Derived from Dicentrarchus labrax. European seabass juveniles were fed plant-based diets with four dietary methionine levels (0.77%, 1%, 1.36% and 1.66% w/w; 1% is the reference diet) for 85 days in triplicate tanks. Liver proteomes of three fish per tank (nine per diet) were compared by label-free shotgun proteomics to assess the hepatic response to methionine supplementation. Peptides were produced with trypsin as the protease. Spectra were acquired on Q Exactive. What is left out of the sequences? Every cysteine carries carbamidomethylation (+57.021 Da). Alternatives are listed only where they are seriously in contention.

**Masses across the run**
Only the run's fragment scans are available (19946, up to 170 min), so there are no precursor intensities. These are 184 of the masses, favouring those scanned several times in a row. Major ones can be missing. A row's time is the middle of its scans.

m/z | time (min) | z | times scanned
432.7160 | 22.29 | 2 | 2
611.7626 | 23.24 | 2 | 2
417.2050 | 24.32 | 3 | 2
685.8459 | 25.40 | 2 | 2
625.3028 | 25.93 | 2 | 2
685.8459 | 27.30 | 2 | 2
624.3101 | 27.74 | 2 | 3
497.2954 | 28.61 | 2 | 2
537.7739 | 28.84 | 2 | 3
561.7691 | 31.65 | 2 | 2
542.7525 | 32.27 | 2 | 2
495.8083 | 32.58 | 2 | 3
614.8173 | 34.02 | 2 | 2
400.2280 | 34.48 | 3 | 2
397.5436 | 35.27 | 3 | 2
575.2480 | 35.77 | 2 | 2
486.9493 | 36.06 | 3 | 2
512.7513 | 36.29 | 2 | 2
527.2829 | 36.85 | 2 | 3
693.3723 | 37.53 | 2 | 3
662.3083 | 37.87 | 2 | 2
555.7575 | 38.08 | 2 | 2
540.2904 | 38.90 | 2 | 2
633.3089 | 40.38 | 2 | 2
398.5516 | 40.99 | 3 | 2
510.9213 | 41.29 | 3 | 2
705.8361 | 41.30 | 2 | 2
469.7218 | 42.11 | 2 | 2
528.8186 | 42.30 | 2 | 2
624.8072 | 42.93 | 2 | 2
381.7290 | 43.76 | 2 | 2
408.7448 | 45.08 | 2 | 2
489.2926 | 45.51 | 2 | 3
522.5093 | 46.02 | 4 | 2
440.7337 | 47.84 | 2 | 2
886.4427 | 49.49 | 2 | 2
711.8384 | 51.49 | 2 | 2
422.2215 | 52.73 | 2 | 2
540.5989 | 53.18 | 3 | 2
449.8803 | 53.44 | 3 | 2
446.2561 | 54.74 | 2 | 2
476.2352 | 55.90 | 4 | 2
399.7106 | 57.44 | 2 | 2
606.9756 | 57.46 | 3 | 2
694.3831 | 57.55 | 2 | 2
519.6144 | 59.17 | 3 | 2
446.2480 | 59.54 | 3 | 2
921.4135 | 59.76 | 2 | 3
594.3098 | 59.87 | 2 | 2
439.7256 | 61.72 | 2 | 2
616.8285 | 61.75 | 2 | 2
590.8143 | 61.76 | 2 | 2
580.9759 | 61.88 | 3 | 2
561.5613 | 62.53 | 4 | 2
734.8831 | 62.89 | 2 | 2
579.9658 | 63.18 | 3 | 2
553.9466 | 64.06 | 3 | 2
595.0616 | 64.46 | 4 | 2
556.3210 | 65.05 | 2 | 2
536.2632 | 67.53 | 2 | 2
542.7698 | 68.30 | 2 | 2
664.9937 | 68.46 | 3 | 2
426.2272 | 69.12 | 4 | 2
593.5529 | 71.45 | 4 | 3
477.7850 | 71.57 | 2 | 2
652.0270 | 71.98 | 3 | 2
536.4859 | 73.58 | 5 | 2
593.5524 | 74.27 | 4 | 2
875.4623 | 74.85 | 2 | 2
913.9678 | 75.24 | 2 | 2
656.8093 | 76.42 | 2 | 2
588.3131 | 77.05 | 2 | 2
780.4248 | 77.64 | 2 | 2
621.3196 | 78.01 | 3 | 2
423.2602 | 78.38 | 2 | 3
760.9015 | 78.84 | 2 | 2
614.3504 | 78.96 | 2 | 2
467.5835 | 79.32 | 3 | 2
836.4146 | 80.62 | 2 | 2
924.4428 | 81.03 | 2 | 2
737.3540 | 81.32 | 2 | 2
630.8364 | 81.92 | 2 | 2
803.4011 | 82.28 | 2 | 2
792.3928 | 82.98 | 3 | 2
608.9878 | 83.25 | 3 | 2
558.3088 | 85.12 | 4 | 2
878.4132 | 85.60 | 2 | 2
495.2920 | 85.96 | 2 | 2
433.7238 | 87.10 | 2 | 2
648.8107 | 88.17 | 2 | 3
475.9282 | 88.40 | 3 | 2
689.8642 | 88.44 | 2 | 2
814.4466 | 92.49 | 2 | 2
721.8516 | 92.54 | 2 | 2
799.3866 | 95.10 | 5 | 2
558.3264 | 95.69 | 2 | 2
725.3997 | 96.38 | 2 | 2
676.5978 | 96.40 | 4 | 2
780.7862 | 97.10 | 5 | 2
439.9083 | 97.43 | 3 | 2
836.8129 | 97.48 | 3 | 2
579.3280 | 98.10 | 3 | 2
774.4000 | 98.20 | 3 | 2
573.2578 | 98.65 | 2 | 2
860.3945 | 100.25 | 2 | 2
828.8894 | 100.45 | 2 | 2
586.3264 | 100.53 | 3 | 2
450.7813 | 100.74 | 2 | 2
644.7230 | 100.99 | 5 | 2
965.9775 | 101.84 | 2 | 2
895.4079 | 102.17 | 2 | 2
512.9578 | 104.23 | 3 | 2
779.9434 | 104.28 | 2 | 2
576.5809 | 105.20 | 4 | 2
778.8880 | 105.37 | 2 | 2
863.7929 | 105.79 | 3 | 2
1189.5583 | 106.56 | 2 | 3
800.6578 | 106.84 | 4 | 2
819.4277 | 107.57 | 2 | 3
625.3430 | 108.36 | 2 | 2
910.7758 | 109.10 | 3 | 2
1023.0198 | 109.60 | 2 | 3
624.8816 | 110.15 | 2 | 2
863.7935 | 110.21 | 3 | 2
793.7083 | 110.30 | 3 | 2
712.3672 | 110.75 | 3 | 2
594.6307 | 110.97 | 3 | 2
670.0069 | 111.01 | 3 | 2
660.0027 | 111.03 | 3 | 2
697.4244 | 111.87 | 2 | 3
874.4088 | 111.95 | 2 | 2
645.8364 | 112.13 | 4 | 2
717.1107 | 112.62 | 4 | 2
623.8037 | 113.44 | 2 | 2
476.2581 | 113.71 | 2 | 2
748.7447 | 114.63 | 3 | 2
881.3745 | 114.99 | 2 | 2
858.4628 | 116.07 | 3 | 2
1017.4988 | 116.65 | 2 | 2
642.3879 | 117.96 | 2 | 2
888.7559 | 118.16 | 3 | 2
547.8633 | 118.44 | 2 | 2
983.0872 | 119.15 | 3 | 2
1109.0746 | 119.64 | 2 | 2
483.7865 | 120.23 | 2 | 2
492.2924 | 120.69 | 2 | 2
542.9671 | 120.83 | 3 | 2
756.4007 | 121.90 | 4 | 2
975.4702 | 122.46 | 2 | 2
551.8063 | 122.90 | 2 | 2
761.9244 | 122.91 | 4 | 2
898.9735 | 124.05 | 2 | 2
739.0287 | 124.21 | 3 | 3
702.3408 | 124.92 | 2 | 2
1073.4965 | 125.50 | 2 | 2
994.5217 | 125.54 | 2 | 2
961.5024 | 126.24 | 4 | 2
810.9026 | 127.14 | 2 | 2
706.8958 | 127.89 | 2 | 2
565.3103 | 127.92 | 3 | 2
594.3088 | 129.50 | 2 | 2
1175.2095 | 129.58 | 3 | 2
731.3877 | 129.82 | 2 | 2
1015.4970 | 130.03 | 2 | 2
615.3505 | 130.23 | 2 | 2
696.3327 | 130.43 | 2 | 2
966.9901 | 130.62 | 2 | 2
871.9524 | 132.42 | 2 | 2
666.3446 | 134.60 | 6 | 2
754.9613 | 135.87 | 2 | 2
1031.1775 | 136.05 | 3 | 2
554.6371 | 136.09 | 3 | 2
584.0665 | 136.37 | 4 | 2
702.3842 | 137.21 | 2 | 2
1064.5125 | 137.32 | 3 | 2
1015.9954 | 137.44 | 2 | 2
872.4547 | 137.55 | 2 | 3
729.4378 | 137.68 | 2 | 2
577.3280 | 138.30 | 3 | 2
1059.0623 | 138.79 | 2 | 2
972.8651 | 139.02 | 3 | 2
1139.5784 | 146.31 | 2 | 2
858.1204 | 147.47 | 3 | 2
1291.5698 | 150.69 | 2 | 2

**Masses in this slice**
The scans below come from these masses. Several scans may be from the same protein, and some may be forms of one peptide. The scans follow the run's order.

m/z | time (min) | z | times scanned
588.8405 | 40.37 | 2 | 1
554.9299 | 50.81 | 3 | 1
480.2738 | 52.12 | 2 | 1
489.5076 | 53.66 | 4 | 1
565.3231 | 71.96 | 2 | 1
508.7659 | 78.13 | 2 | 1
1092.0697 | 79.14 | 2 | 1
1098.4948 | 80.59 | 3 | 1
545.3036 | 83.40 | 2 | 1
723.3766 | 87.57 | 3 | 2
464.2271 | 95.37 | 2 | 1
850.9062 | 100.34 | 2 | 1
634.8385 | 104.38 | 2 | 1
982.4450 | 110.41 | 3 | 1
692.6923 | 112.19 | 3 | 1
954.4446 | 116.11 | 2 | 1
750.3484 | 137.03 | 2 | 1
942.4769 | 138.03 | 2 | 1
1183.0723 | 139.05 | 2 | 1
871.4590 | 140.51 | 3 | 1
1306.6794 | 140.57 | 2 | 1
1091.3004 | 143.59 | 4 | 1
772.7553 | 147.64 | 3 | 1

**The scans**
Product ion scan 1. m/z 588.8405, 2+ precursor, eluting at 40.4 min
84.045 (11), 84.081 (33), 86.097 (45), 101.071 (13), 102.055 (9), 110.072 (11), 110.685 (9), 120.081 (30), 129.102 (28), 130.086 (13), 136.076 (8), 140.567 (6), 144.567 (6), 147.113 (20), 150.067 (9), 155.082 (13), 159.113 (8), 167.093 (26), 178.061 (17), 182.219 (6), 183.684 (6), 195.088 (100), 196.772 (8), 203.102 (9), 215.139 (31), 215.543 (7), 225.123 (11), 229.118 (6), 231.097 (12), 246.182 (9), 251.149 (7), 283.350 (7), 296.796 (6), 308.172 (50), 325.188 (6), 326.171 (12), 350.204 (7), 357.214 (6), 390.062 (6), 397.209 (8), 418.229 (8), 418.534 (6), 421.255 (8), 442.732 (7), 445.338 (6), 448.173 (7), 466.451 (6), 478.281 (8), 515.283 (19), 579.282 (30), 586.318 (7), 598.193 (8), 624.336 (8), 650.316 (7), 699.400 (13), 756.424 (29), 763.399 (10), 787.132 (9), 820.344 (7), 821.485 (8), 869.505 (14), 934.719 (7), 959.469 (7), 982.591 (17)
Peak labels: 147.11 y1 +K, 246.18 y2 +V, 699.40 y7, 350.20 y7^2, 756.42 y8 +G, 869.51 y9 +L, 982.59 y10 +L, 195.09 b2 +GH, 308.17 b3 +L, 421.26 b4 +L, 478.28 b5 +G, 129.10 y1-H2O, 130.09 y1-NH3, 357.21 y3-H2O, 167.09 a2, 155.08 int. GP, 229.12 int. VE, 251.15 int. HL, 325.19 int. PAGV, 84.05 immonium E-H2O, 84.08 immonium K-NH3, 86.10 immonium L/I, 102.06 immonium E, 110.07 immonium H
Peptide candidates:
- GHLLGPAGVEVK (99%)

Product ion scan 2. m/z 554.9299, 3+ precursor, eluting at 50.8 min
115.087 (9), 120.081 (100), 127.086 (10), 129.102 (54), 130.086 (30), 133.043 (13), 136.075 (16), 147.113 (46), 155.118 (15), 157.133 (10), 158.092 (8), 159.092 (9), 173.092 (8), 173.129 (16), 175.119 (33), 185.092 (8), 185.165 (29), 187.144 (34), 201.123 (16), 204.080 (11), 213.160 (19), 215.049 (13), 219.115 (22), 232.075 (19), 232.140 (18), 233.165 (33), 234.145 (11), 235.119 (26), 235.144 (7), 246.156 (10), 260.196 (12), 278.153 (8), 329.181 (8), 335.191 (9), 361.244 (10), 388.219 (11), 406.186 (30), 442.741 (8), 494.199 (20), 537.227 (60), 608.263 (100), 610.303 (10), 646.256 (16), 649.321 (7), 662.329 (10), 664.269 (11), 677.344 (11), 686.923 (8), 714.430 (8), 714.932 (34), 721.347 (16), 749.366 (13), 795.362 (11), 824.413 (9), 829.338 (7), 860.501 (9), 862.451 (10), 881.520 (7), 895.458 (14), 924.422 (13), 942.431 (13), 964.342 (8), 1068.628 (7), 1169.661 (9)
Peak labels: 175.12 y1 +R, 246.16 y2 +A, 406.19 y3 +C, 537.23 y4 +M, 608.26 y5 +A, 721.35 y6 +L, 942.43 b9, 158.09 y1-NH3, 924.42 b9-H2O, 233.17 a2, 494.20 int. PHSGD, 120.08 immonium F, 133.04 immonium C(cam)
Peptide candidates:
- FLPHSGDSTLAMCAR (90%)

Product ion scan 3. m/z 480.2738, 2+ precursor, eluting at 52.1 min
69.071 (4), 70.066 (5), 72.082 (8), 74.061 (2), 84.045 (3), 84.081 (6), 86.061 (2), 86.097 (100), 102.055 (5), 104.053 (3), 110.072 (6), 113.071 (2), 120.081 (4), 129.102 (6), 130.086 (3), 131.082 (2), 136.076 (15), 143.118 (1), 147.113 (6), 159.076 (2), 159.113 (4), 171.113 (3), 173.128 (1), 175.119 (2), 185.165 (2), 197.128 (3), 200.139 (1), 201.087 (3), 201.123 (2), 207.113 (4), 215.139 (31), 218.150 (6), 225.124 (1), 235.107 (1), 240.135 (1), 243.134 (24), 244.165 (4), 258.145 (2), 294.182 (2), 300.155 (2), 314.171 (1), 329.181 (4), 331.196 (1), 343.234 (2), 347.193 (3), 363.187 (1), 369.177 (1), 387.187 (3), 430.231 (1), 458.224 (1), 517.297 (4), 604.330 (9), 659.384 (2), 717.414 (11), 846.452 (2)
Peak labels: 147.11 y1 +K, 218.15 y2 +A, 347.19 y3 +E, 517.30 y5 +GI, 604.33 y6 +S, 717.41 y7 +I, 846.45 y8 +E, 243.13 b2 +IE, 129.10 y1-H2O, 130.09 y1-NH3, 200.14 y2-H2O, 201.12 y2-NH3, 329.18 y3-H2O, 225.12 b2-H2O, 215.14 a2, 143.12 int. GI-CO, 171.11 int. GI, 201.09 int. EA, 240.14 int. ISG-H2O, 258.15 int. ISG, 300.16 int. GIE, 314.17 int. IEA, 387.19 int. EISG, 84.05 immonium E-H2O, 84.08 immonium K-NH3, 86.10 immonium L/I, 102.06 immonium E
Peptide candidates:
- IEISGIEAK (99%)

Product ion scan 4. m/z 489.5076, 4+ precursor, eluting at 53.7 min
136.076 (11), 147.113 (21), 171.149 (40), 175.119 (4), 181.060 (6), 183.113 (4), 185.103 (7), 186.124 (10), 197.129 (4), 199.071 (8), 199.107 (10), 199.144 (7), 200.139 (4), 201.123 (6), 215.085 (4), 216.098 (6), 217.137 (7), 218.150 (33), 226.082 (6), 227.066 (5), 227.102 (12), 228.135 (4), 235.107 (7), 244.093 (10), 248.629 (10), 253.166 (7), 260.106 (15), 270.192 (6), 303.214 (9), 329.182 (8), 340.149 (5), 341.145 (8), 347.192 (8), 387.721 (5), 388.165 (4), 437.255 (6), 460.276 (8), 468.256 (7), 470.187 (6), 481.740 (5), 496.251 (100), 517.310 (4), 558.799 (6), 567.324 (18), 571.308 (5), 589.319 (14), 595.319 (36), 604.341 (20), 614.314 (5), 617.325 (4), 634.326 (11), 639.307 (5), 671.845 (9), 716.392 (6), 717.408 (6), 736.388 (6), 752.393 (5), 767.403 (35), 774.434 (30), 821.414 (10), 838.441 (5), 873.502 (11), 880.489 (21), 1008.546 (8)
Peak labels: 147.11 y1 +K, 218.15 y2 +A, 347.19 y3 +E, 460.28 y4 +I, 589.32 y5 +E, 717.41 y6 +K, 774.43 y7 +G, 387.72 y7^2, 873.50 y8 +V, 437.26 y8^2, 558.80 y10^2 +NE, 671.85 y12^2 +PE, 200.14 y2-H2O, 201.12 y2-NH3, 329.18 y3-H2O, 571.31 y5-H2O, 614.31 y11-H2O^2, 227.07 b2-H2O, 340.15 b3-H2O, 496.25 b4-H2O, 248.63 b4-H2O^2, 595.32 b5-H2O, 821.41 b7-H2O, 186.12 int. GK, 197.13 int. VP, 199.11 int. PE-CO, 216.10 int. EN-CO, 226.08 int. EN-H2O, 227.10 int. PE, 244.09 int. EN, 270.19 int. LR, 341.15 int. PEN, 470.19 int. PENE
Peptide candidates:
- EDLRVPENEVGKEIEAK (99%)

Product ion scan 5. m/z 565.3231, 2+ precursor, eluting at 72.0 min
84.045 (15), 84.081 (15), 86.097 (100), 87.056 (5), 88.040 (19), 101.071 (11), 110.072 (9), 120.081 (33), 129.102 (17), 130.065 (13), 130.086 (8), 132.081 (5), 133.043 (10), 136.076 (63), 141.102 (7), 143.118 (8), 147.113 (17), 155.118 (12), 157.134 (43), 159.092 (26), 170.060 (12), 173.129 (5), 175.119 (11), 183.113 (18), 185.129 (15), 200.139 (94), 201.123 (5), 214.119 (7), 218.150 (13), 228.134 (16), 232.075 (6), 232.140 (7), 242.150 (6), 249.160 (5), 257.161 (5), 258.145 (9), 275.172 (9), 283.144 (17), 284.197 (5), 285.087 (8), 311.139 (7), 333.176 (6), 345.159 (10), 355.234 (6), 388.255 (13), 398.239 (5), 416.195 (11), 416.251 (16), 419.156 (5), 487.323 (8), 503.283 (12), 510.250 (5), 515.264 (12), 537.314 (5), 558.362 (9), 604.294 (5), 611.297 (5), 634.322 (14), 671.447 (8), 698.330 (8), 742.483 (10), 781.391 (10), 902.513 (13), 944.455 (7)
Peak labels: 147.11 y1 +K, 275.17 y2 +Q, 388.26 y3 +I, 487.32 y4 +V, 558.36 y5 +A, 671.45 y6 +L, 742.48 y7 +A, 902.51 y8 +C, 228.13 b2 +NI, 129.10 y1-H2O, 130.09 y1-NH3, 257.16 y2-H2O, 258.15 y2-NH3, 87.06 a1, 200.14 a2, 284.20 int. LAV, 345.16 int. ICA, 355.23 int. ALAV, 416.20 int. CALA, 84.05 immonium Q-NH3, 84.08 immonium K-NH3, 86.10 immonium L/I, 101.07 immonium Q, 133.04 immonium C(cam)
Peptide candidates:
- NICALAVIQK (99%)

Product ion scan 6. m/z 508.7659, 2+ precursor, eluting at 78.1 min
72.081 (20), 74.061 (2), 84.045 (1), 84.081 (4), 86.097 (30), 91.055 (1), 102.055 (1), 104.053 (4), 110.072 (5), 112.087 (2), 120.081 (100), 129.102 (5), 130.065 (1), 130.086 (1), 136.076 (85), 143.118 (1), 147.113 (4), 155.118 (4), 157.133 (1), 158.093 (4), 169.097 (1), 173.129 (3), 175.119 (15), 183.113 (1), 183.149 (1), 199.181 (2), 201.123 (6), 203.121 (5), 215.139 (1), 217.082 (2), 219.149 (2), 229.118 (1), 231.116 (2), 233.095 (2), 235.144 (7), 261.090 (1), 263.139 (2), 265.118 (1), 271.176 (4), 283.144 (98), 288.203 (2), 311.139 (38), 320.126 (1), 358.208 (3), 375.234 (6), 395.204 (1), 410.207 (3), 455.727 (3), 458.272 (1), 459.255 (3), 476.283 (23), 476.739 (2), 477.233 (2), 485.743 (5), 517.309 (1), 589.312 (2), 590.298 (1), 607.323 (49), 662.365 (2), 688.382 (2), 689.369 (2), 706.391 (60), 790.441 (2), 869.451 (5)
Peak labels: 175.12 y1 +R, 288.20 y2 +L, 375.23 y3 +S, 476.28 y4 +T, 607.32 y5 +M, 706.39 y6 +V, 869.45 y7 +Y, 311.14 b2 +FY, 410.21 b3 +V, 158.09 y1-NH3, 271.18 y2-NH3, 358.21 y3-NH3, 458.27 y4-H2O, 459.26 y4-NH3, 589.31 y5-H2O, 590.30 y5-NH3, 688.38 y6-H2O, 689.37 y6-NH3, 283.14 a2, 173.13 int. SL-CO, 183.11 int. SL-H2O, 201.12 int. SL, 203.12 int. VM-CO, 231.12 int. VM, 233.10 int. MT, 235.14 int. YV-CO, 263.14 int. YV, 320.13 int. MTS, 72.08 immonium V, 74.06 immonium T, 86.10 immonium L/I, 104.05 immonium M, 112.09 immonium R-NH3, 120.08 immonium F, 136.08 immonium Y
Peptide candidates:
- FYVMTSLR (99%)

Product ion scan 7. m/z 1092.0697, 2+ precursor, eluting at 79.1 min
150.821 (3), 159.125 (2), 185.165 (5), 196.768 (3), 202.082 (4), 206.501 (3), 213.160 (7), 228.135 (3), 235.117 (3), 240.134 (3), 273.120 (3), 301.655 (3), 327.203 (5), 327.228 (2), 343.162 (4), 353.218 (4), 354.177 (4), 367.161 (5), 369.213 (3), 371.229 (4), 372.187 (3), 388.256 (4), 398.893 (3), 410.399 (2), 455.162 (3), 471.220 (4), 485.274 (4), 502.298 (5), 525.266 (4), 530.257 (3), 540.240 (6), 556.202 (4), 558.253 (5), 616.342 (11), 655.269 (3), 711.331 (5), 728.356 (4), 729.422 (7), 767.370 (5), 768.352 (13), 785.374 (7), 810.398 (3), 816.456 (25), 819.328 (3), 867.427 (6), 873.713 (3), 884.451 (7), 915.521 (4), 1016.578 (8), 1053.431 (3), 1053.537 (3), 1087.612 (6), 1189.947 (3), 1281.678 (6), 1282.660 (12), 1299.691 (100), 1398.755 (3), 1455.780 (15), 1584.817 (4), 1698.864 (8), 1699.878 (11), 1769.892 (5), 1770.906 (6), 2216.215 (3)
Peak labels: 388.26 y3 +QIK, 502.30 y4 +N, 616.34 y5 +N, 729.42 y6 +L, 816.46 y7 +S, 915.52 y8 +V, 1016.58 y9 +T, 1087.61 y10 +A, 1299.69 y12 +PD, 1398.76 y13 +V, 1455.78 y14 +G, 1584.82 y15 +E, 1698.86 y17 +GG, 1769.89 y18 +A, 213.16 b2 +VL, 327.20 b3 +N, 485.27 b5 +SA, 728.36 b8 +GGE, 785.37 b9 +G, 884.45 b10 +V, 371.23 y3-NH3, 1281.68 y12-H2O, 1282.66 y12-NH3, 525.27 b6-NH3, 711.33 b8-NH3, 767.37 b9-H2O, 768.35 b9-NH3, 867.43 b10-NH3, 185.17 a2, 202.08 int. NS, 228.14 int. LN, 273.12 int. NSA, 343.16 int. GEGV, 1699.88 y17 isotope, 1770.91 y18 isotope
Peptide candidates:
- VLNSAGGEGVPDATVSLNNQIK (99%)

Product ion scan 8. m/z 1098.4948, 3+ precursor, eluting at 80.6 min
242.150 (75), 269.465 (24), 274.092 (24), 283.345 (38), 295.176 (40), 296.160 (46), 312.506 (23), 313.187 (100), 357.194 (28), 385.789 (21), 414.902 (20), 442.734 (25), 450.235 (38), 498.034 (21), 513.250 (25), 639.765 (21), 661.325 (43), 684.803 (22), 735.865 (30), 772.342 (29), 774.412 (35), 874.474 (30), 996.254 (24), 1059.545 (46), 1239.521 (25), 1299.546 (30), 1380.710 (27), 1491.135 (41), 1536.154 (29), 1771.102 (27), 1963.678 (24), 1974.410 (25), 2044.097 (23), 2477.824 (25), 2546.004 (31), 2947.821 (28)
Peak labels: 661.33 y5, 774.41 y6 +I, 1059.55 y9 +GEV, 1491.14 y26^2, 242.15 b2 +QL, 313.19 b3 +A, 295.18 b3-H2O, 296.16 b3-NH3, 450.24 b5-NH3, 513.25 int. PGMVQ
Peptide candidates:
- QLAPGMVQQMQSVCTDCNGEGEVINEKDR (60%)

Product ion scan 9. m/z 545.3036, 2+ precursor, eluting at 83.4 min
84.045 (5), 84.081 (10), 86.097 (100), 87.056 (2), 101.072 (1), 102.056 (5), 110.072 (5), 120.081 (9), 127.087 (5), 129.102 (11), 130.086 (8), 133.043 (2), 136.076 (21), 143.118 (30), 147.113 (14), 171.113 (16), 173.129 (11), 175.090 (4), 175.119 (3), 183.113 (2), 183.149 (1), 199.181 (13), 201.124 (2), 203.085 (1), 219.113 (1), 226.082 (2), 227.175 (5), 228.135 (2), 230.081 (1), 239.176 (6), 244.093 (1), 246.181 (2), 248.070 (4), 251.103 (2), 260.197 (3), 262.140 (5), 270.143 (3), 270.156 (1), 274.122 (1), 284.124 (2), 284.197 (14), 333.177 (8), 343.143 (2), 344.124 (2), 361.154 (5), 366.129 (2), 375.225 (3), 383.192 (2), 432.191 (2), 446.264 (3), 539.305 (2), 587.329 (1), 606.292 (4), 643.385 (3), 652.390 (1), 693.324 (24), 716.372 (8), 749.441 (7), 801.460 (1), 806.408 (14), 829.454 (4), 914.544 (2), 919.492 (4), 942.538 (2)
Peak labels: 147.11 y1 +K, 262.14 y2 +D, 333.18 y3 +A, 446.26 y4 +I, 606.29 y5 +C, 693.32 y6 +S, 806.41 y7 +L, 919.49 y8 +L, 171.11 b2 +GL, 284.20 b3 +L, 129.10 y1-H2O, 130.09 y1-NH3, 143.12 a2, 173.13 int. LS-CO, 183.11 int. LS-H2O, 199.18 int. LL-CO, 201.12 int. LS, 227.18 int. LL, 248.07 int. SC, 274.12 int. CI, 343.14 int. LSC-H2O, 361.15 int. LSC, 432.19 int. SCIA, 84.08 immonium K-NH3, 86.10 immonium L/I, 133.04 immonium C(cam)
Peptide candidates:
- GLLLSCIADK (99%)

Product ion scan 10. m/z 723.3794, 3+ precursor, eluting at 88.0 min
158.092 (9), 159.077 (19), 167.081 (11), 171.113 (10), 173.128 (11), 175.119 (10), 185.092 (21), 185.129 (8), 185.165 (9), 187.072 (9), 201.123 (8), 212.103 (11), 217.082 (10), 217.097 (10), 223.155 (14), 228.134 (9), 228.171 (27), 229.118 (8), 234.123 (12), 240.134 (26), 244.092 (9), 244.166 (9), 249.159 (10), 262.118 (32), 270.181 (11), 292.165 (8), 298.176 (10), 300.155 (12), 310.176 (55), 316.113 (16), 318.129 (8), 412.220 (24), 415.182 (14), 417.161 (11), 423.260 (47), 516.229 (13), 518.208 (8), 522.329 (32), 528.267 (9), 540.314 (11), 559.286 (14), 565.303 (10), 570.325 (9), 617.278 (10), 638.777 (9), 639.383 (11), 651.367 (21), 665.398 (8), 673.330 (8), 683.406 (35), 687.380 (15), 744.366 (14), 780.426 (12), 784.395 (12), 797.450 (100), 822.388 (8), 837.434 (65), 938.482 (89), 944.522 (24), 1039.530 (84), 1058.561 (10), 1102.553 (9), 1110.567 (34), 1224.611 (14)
Peak labels: 310.18 y2 +YK, 423.26 y3 +L, 522.33 y4 +V, 651.37 y5 +E, 837.43 y7 +DA, 938.48 y8 +T, 1039.53 y9 +T, 1110.57 y10 +A, 1224.61 y11 +N, 159.08 b2 +GT, 570.33 b6, 683.41 b7 +L, 797.45 b8 +N, 944.52 b9 +F, 1058.56 b10 +N, 565.30 b11^2 +A, 292.17 y2-H2O, 240.13 b3-H2O, 665.40 b7-H2O, 780.43 b8-NH3, 167.08 int. PS-H2O, 173.13 int. TV-CO, 185.09 int. PS, 187.07 int. DA, 201.12 int. TV, 217.08 int. TD, 228.13 int. LN, 228.17 int. VK, 229.12 int. EV, 234.12 int. NF-CO, 262.12 int. NF, 298.18 int. PSL, 300.16 int. AEV, 316.11 int. DAE, 318.13 int. TTD, 412.22 int. PSLN, 415.18 int. DAEV, 417.16 int. TDAE, 559.29 int. PSLNF, 673.33 int. PSLNFN
Peptide candidates:
- GTVKPSLNFNATTDAEVLYK (99%)

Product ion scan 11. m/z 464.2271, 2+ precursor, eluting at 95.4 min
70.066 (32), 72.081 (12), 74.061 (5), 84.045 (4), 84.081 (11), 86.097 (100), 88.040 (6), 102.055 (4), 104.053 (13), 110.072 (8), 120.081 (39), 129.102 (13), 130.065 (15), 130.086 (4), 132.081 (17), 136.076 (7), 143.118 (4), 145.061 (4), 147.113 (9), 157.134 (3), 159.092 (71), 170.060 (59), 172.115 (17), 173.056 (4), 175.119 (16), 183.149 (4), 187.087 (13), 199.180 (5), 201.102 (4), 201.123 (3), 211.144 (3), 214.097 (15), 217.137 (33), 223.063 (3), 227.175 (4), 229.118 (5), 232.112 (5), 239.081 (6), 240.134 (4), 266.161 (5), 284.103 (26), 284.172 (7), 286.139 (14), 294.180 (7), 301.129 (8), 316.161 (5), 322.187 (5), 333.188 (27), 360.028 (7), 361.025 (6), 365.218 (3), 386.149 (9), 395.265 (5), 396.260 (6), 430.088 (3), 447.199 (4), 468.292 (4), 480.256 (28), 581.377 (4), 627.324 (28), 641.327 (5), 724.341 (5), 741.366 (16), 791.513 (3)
Peak labels: 175.12 y1 +R, 333.19 y3 +GT, 480.26 y4 +F, 627.32 y5 +F, 741.37 y6 +N, 301.13 b2 +WN, 316.16 y3-NH3, 724.34 y6-NH3, 284.10 b2-NH3, 74.06 immonium T, 120.08 immonium F, 159.09 immonium W
Peptide candidates:
- WNFFGTR (99%)

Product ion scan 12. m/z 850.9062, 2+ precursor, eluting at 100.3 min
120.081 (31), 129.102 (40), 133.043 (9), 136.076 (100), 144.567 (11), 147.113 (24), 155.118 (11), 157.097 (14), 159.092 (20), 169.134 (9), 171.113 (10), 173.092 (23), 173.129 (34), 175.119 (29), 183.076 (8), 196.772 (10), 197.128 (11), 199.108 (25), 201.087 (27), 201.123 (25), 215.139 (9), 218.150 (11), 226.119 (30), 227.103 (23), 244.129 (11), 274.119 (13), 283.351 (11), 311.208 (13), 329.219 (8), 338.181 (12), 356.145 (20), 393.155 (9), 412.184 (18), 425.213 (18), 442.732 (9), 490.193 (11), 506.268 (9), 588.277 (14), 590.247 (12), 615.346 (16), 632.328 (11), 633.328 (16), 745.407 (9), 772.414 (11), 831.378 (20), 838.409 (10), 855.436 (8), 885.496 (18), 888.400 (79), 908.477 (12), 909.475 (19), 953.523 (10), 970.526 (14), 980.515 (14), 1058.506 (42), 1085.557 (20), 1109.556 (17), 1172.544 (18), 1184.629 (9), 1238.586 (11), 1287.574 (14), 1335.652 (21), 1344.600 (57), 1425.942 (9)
Peak labels: 175.12 y1 +R, 338.18 y2 +Y, 425.21 y3 +S, 588.28 y4 +Y, 831.38 y6 +GW, 888.40 y7 +G, 1058.51 y9 +GL, 1172.54 y10 +N, 1287.57 y11 +D, 1344.60 y12 +G, 157.10 b2 +VG, 244.13 b3 +S, 226.12 b3-H2O, 129.10 a2, 171.11 int. IG, 173.13 int. SI-CO, 201.12 int. SI, 136.08 immonium Y, 159.09 immonium W
Peptide candidates:
- VGSIGDNGLGGWYSYR (99%)

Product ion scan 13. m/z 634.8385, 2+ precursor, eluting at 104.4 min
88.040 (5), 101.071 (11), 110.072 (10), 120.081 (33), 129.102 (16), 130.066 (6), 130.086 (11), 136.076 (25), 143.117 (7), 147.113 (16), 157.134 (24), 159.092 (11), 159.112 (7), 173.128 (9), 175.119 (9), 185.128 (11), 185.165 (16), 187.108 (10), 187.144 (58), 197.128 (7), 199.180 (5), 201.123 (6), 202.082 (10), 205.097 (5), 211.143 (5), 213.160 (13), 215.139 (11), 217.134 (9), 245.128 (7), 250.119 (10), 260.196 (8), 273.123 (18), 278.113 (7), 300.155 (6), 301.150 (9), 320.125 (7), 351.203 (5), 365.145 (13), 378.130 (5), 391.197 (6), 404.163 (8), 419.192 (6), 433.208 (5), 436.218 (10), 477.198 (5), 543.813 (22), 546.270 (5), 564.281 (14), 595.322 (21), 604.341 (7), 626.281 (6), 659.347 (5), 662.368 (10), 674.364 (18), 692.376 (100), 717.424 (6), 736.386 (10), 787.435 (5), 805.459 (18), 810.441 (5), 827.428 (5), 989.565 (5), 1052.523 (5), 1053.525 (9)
Peak labels: 147.11 y1 +K, 351.20 y3 +GF, 595.32 y5 +PF, 692.38 y6 +P, 805.46 y7 +L, 187.11 b2 +VS, 301.15 b3 +N, 129.10 y1-H2O, 130.09 y1-NH3, 159.11 a2, 365.15 int. SNY, 391.20 int. NYL, 546.27 int. PPFGF, 120.08 immonium F, 136.08 immonium Y
Peptide candidates:
- VSNYLPPFGFK (99%)

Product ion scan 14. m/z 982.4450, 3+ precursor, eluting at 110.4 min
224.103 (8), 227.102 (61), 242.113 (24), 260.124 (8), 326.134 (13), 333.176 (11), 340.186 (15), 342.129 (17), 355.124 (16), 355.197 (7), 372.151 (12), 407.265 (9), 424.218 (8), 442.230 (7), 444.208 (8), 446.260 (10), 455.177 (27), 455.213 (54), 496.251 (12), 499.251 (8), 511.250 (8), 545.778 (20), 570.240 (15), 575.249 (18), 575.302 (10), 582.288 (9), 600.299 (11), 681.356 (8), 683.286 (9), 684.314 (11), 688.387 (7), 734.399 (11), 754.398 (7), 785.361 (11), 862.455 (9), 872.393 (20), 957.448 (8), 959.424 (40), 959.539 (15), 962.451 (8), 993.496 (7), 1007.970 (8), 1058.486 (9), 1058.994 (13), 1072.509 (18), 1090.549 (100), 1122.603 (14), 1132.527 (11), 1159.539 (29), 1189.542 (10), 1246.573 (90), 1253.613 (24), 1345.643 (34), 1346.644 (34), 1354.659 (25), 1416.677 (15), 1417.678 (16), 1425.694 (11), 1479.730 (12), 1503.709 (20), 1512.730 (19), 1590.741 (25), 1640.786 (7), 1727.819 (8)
Peak labels: 734.40 y6, 862.46 y7 +Q, 993.50 y8 +M, 1090.55 y9 +P, 545.78 y9^2, 1253.61 y10 +Y, 1354.66 y11 +T, 1425.69 y12 +A, 1512.73 y13 +S, 1640.79 y15 +GA, 1727.82 y16 +S, 957.45 y18^2 +GE, 1007.97 y19^2 +T, 1058.49 y20^2 +T, 1189.54 y22^2 +DF, 326.13 b3 +[+42.0106]-ADP, 455.18 b4 +E, 683.29 b6 +LD, 242.11 int. TTG-H2O, 260.12 int. TTG, 340.19 int. PEL, 342.13 int. DPE, 455.21 int. DPEL, 1058.99 y20^2 isotope
Peptide candidates:
- [+42.0106]-ADPELDFTTGESGASATYPMQCSALRK (99%)

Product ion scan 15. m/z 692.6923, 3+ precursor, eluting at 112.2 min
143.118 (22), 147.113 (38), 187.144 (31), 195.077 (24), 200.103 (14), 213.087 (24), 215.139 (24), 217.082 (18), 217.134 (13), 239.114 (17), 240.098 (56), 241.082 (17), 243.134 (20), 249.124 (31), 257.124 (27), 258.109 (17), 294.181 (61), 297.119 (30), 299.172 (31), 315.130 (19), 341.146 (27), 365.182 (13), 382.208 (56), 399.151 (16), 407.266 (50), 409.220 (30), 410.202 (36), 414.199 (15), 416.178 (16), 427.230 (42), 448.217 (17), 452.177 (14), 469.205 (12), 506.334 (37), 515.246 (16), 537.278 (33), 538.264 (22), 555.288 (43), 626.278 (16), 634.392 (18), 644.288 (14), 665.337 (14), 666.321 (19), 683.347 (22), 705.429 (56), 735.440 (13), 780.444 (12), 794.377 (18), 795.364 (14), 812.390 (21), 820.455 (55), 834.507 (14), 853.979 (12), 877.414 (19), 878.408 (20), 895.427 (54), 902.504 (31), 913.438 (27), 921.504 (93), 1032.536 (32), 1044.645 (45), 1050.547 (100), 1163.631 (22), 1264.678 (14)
Peak labels: 147.11 y1 +K, 294.18 y2 +F, 407.27 y3 +L, 506.33 y4 +V, 634.39 y5 +Q, 705.43 y6 +A, 820.46 y7 +D, 921.50 y8 +T, 1050.55 y9 +E, 1163.63 y10 +I, 1264.68 y11 +T, 257.12 b2 +QQ, 427.23 b4 +GI, 555.29 b5 +Q, 683.35 b6 +Q, 812.39 b7 +E, 913.44 b8 +T, 1032.54 y9-H2O, 239.11 b2-H2O, 240.10 b2-NH3, 297.12 b3-NH3, 409.22 b4-H2O, 410.20 b4-NH3, 537.28 b5-H2O, 538.26 b5-NH3, 665.34 b6-H2O, 666.32 b6-NH3, 794.38 b7-H2O, 795.36 b7-NH3, 895.43 b8-H2O, 187.14 int. TI-CO, 200.10 int. AQ, 215.14 int. TI, 217.08 int. TD, 243.13 int. IE, 258.11 int. QE, 299.17 int. QGI, 315.13 int. DAQ, 414.20 int. DAQV, 416.18 int. TDAQ
Peptide candidates:
- QQGIQQETIETDAQVLFK (99%)

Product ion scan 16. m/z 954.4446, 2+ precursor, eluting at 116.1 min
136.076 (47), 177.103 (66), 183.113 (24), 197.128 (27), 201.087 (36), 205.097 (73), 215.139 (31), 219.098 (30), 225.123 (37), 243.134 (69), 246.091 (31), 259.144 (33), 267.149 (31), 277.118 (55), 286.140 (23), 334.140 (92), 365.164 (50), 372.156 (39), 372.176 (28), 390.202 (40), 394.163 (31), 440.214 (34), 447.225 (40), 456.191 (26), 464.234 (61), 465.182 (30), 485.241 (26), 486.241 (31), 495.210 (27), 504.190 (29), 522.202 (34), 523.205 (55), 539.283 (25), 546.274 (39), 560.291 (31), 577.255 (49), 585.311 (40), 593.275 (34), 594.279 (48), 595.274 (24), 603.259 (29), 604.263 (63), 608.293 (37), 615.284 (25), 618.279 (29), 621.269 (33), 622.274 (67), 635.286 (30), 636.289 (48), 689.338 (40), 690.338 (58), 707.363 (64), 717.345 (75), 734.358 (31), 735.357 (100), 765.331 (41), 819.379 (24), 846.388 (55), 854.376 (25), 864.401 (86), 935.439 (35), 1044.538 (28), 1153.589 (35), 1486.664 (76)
Peak labels: nothing assigned
Peptide candidates: not identified

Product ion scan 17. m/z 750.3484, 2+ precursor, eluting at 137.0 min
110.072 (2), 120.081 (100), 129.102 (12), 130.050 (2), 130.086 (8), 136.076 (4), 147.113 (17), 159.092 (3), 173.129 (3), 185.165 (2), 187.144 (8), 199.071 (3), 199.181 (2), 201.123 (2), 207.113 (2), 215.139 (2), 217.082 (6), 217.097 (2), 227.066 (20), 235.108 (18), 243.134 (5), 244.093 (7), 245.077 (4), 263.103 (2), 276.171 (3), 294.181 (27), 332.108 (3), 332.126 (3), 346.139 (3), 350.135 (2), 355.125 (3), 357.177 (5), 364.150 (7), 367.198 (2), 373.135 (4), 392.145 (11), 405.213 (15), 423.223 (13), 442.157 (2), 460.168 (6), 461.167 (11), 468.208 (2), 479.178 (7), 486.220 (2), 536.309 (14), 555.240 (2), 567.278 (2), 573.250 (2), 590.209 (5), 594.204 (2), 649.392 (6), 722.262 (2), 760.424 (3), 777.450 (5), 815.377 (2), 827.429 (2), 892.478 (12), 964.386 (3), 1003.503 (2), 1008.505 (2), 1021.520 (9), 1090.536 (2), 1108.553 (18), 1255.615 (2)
Peak labels: 147.11 y1 +K, 294.18 y2 +F, 423.22 y3 +E, 536.31 y4 +L, 649.39 y5 +I, 777.45 y6 +Q, 892.48 y7 +D, 1021.52 y8 +E, 1108.55 y9 +S, 1255.62 y10 +F, 130.05 b1 +[+42.0106]-S, 245.08 b2 +D, 392.15 b3 +F, 479.18 b4 +S, 964.39 b8, 129.10 y1-H2O, 130.09 y1-NH3, 276.17 y2-H2O, 405.21 y3-H2O, 760.42 y6-NH3, 1003.50 y8-H2O, 1090.54 y9-H2O, 227.07 b2-H2O, 461.17 b4-H2O, 590.21 b5-H2O, 217.08 a2, 364.15 a3, 207.11 int. FS-CO, 215.14 int. LE-CO, 217.10 int. FS-H2O, 235.11 int. FS, 243.13 int. LE, 244.09 int. DQ, 263.10 int. DF, 332.11 int. SED, 332.13 int. DFS-H2O, 350.14 int. DFS, 355.13 int. EDQ-H2O, 357.18 int. DQI, 373.14 int. EDQ, 460.17 int. SEDQ, 486.22 int. EDQI, 120.08 immonium F
Peptide candidates:
- [+42.0106]-SDFSEDQILEFK (99%)

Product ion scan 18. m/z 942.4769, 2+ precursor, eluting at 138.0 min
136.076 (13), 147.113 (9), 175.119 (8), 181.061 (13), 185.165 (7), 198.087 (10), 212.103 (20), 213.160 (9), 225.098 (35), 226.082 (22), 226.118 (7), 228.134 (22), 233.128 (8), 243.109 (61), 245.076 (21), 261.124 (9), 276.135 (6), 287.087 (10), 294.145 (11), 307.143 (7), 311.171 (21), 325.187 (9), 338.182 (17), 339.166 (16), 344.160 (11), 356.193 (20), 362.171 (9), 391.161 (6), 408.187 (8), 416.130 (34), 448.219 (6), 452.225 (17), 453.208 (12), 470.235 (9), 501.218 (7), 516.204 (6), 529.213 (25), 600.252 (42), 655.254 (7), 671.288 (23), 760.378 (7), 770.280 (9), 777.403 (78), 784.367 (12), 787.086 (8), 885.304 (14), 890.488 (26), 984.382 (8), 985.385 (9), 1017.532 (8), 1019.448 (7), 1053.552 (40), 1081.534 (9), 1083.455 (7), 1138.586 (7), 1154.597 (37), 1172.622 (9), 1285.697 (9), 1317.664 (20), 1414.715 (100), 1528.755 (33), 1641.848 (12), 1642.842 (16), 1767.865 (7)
Peak labels: 175.12 y1 +R, 777.40 y7, 890.49 y8 +L, 1053.55 y9 +Y, 1154.60 y10 +T, 1317.66 y11 +Y, 1414.72 y12 +P, 1528.76 y13 +N, 1641.85 y14 +I, 243.11 b2 +QN, 356.19 b3 +I, 470.24 b4 +N, 760.38 y7-NH3, 225.10 b2-H2O, 226.08 b2-NH3, 338.18 b3-H2O, 339.17 b3-NH3, 452.23 b4-H2O, 453.21 b4-NH3, 212.10 int. NP, 228.13 int. NI, 233.13 int. PY-CO, 261.12 int. PY, 325.19 int. INP, 344.16 int. PYT-H2O, 362.17 int. PYT, 136.08 immonium Y, 1642.84 y14 isotope
Peptide candidates:
- QNINPYTYLPFGFGPR (99%)

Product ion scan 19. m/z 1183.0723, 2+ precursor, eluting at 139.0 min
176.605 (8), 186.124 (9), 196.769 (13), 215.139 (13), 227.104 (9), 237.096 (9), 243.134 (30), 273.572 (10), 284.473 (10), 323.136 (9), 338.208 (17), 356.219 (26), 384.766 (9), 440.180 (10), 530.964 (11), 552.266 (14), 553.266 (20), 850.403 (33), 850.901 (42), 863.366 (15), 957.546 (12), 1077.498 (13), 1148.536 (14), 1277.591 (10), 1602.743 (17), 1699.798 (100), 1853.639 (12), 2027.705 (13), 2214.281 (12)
Peak labels: 863.37 y8, 1077.50 y10 +TI, 1148.54 y11 +A, 1277.59 y12 +E, 1602.74 y15 +PEV, 1699.80 y16 +P, 850.40 y16^2, 243.13 b2 +EL, 356.22 b3 +L, 338.21 b3-H2O, 215.14 a2, 227.10 int. PE, 552.27 int. PPEVE, 850.90 y16^2 isotope
Peptide candidates:
- ELLFYPPEVEATITGESCPGR (90%)

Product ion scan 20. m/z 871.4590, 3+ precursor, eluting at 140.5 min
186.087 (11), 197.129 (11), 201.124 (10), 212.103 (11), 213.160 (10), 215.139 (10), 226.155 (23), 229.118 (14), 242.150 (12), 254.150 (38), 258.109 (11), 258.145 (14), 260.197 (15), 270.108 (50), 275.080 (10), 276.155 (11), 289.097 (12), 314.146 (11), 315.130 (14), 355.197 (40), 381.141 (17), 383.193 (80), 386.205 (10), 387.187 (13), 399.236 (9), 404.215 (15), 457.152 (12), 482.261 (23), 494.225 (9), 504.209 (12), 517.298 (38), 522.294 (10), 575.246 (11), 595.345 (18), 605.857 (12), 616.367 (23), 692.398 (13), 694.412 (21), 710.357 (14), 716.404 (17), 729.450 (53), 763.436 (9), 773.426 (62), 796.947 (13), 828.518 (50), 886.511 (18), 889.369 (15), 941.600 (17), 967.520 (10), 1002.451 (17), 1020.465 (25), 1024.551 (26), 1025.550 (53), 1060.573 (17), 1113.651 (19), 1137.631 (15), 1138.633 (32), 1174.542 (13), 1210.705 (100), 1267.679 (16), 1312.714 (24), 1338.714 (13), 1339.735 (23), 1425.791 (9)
Peak labels: 276.16 y2 +EK, 404.22 y3 +Q, 517.30 y4 +L, 616.37 y5 +V, 729.45 y6 +L, 828.52 y7 +V, 941.60 y8 +I, 1113.65 y10 +GD, 1210.71 y11 +P, 605.86 y11^2, 1339.74 y12 +E, 796.95 y15^2 +PGV, 215.14 b2 +IT, 1020.47 b10, 1174.54 b12 +PG, 258.15 y2-H2O, 386.21 y3-H2O, 387.19 y3-NH3, 197.13 b2-H2O, 1002.45 b10-H2O, 254.15 int. PGV, 258.11 int. GEA, 270.11 int. PGD, 315.13 int. ADQ, 383.19 int. PGVE, 482.26 int. PGDIV, 595.35 int. PGDIVL
Peptide candidates:
- ITFSGEADQAPGVEPGDIVLVLQEK (90%)

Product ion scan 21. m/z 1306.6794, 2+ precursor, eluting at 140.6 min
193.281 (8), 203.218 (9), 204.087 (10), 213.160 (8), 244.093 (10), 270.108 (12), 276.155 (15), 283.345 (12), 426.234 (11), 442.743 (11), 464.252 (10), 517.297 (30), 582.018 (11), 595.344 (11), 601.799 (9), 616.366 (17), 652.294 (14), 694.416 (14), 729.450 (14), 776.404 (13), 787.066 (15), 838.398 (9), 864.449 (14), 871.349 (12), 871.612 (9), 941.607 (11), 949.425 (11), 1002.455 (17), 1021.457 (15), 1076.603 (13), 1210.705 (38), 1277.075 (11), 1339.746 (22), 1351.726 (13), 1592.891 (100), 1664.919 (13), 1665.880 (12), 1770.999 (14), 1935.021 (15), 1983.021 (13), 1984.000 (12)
The same neutral mass as scan 20, at another charge and at about the same time. Recurring here: scan 20's y2, y4, y5, y6, y8, y11 and y12.
Peak labels: 276.16 y2 +EK, 517.30 y4 +LQ, 616.37 y5 +V, 729.45 y6 +L, 941.61 y8 +IV, 1210.71 y11 +PGD, 1339.75 y12 +E, 1592.89 y15 +PGV, 949.43 b9, 1002.46 b10-H2O, 213.16 int. IV, 244.09 int. DQ, 270.11 int. PGD, 595.34 int. PGDIVL
Peptide candidates:
- ITFSGEADQAPGVEPGDIVLVLQEK (90%)

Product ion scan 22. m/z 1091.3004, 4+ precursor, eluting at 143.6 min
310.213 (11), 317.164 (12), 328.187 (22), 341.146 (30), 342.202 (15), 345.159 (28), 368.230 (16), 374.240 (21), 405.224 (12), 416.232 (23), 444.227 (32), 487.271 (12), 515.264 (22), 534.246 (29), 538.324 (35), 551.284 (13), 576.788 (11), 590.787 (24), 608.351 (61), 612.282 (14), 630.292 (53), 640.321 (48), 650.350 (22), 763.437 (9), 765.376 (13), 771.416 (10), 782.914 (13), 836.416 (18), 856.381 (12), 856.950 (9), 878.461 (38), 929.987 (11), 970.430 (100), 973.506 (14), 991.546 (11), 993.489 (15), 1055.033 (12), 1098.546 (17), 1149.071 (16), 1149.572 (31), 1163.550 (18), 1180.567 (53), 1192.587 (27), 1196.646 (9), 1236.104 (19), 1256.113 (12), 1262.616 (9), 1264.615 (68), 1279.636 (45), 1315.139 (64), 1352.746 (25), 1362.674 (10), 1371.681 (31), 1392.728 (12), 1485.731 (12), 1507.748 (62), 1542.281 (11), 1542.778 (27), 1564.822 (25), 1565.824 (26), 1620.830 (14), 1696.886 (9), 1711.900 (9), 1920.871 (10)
Peak labels: nothing assigned
Peptide candidates: unknown

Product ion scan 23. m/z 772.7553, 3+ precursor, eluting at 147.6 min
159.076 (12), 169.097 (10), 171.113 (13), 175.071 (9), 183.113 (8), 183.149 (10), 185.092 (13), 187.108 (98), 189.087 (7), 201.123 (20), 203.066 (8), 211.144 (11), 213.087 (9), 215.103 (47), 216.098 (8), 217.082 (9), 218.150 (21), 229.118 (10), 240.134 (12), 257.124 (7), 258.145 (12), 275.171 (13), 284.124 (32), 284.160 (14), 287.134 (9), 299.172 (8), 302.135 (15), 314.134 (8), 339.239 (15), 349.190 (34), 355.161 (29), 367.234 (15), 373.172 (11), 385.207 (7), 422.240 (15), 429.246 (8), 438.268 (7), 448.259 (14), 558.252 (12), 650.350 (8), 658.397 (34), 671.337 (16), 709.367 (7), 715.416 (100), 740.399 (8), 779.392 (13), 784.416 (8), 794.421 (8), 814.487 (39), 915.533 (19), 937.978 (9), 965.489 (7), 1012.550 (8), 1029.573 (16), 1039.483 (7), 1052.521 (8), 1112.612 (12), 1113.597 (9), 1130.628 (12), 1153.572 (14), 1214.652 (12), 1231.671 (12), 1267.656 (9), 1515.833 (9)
Peak labels: 218.15 y2 +AK, 349.19 y3 +M, 448.26 y4 +V, 658.40 y6 +PL, 715.42 y7 +G, 814.49 y8 +V, 915.53 y9 +T, 1029.57 y10 +N, 1130.63 y11 +T, 1231.67 y12 +T, 215.10 b2 +DV, 302.14 b3 +S, 373.17 b4 +A, 558.25 b6 +QG, 671.34 b7 +I, 784.42 b8 +I, 201.12 y2-NH3, 1012.55 y10-NH3, 1112.61 y11-H2O, 1113.60 y11-NH3, 1214.65 y12-NH3, 284.12 b3-H2O, 355.16 b4-H2O, 187.11 a2, 159.08 int. SA, 171.11 int. GI, 183.15 int. PL-CO, 189.09 int. ST, 211.14 int. PL, 216.10 int. TN, 240.13 int. VSA-H2O, 257.12 int. AQG, 258.15 int. VSA, 287.13 int. SAQ, 299.17 int. QGI, 367.23 int. VGPL
Peptide candidates:
- DVSAQGIISTLTTNTVGPLVMAK (99%)

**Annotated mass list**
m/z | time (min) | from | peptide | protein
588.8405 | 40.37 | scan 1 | GHLLGPAGVEVK | nomo
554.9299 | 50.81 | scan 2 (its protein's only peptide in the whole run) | FLPHSGDSTLAMCAR | dcaf8 (rests on one peptide)
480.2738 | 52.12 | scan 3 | IEISGIEAK | Putative monooxygenase p33MONOX (A0A8C4F1X6)
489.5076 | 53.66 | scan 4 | EDLRVPENEVGKEIEAK | Eukaryotic translation initiation factor 5A (A0A8C4F0L8)
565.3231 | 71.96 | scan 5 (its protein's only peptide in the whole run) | NICALAVIQK | WD repeat domain, phosphoinositide interacting 2 (A0A8C4DX31) (rests on one peptide)
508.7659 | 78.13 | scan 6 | FYVMTSLR | slc25a1b
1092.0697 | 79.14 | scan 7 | VLNSAGGEGVPDATVSLNNQIK | nomo
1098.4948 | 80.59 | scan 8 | QLAPGMVQQMQSVCTDCNGEGEVINEKDR (uncertain) | dnaja2b, if the peptide is right
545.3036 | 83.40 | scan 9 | GLLLSCIADK | bckdhb
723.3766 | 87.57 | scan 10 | GTVKPSLNFNATTDAEVLYK | anxa5b
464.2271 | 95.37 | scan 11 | WNFFGTR | Putative monooxygenase p33MONOX (A0A8C4F1X6)
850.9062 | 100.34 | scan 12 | VGSIGDNGLGGWYSYR | Zgc:65997 (A0A8P4KI41)
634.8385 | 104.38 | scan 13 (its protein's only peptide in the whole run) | VSNYLPPFGFK | st3gal3b (rests on one peptide)
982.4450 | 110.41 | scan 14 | [+42.0106]-ADPELDFTTGESGASATYPMQCSALRK | Eukaryotic translation initiation factor 5A (A0A8C4F0L8)
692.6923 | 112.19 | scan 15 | QQGIQQETIETDAQVLFK | anxa5b
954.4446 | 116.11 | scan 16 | unknown | -
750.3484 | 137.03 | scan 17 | [+42.0106]-SDFSEDQILEFK | EF-hand domain-containing protein (A0A8P4KNU3)
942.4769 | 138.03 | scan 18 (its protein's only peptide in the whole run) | QNINPYTYLPFGFGPR | unspecific monooxygenase (A0A8C4GZF9) (rests on one peptide)
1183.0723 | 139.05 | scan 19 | ELLFYPPEVEATITGESCPGR | nomo
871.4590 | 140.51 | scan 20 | ITFSGEADQAPGVEPGDIVLVLQEK | dnaja2b
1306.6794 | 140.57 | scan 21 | ITFSGEADQAPGVEPGDIVLVLQEK | dnaja2b
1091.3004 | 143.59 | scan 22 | unknown | -
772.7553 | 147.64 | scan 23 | DVSAQGIISTLTTNTVGPLVMAK | Zgc:65997 (A0A8P4KI41)

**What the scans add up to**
- Scans 1, 7 and 19: 3 peptides of Nodal modulator 1 (nomo, A0A8C4IBJ2). These scans cover residues 136-147, 332-353 and 770-790 of its 1221 residues.
- Scans 3 and 11: 2 peptides of Putative monooxygenase p33MONOX (kiaa1191, A0A8C4F1X6). These scans cover residues 241-247 and 301-309 of its 331 residues.
- Scans 4 and 14: 2 peptides of Eukaryotic translation initiation factor 5A (A0A8C4F0L8). These scans cover residues 2-28 and 111-127 of its 137 residues.
- Scans 10 and 15: 2 peptides of Annexin (anxa5b, A0A8C4I3G3). These scans cover residues 5-24 and 160-177 of its 317 residues.
- Scans 12 and 23: 2 peptides of Zgc:65997 (zgc:65997, A0A8P4KI41). These scans cover residues 105-127 and 162-177 of its 263 residues.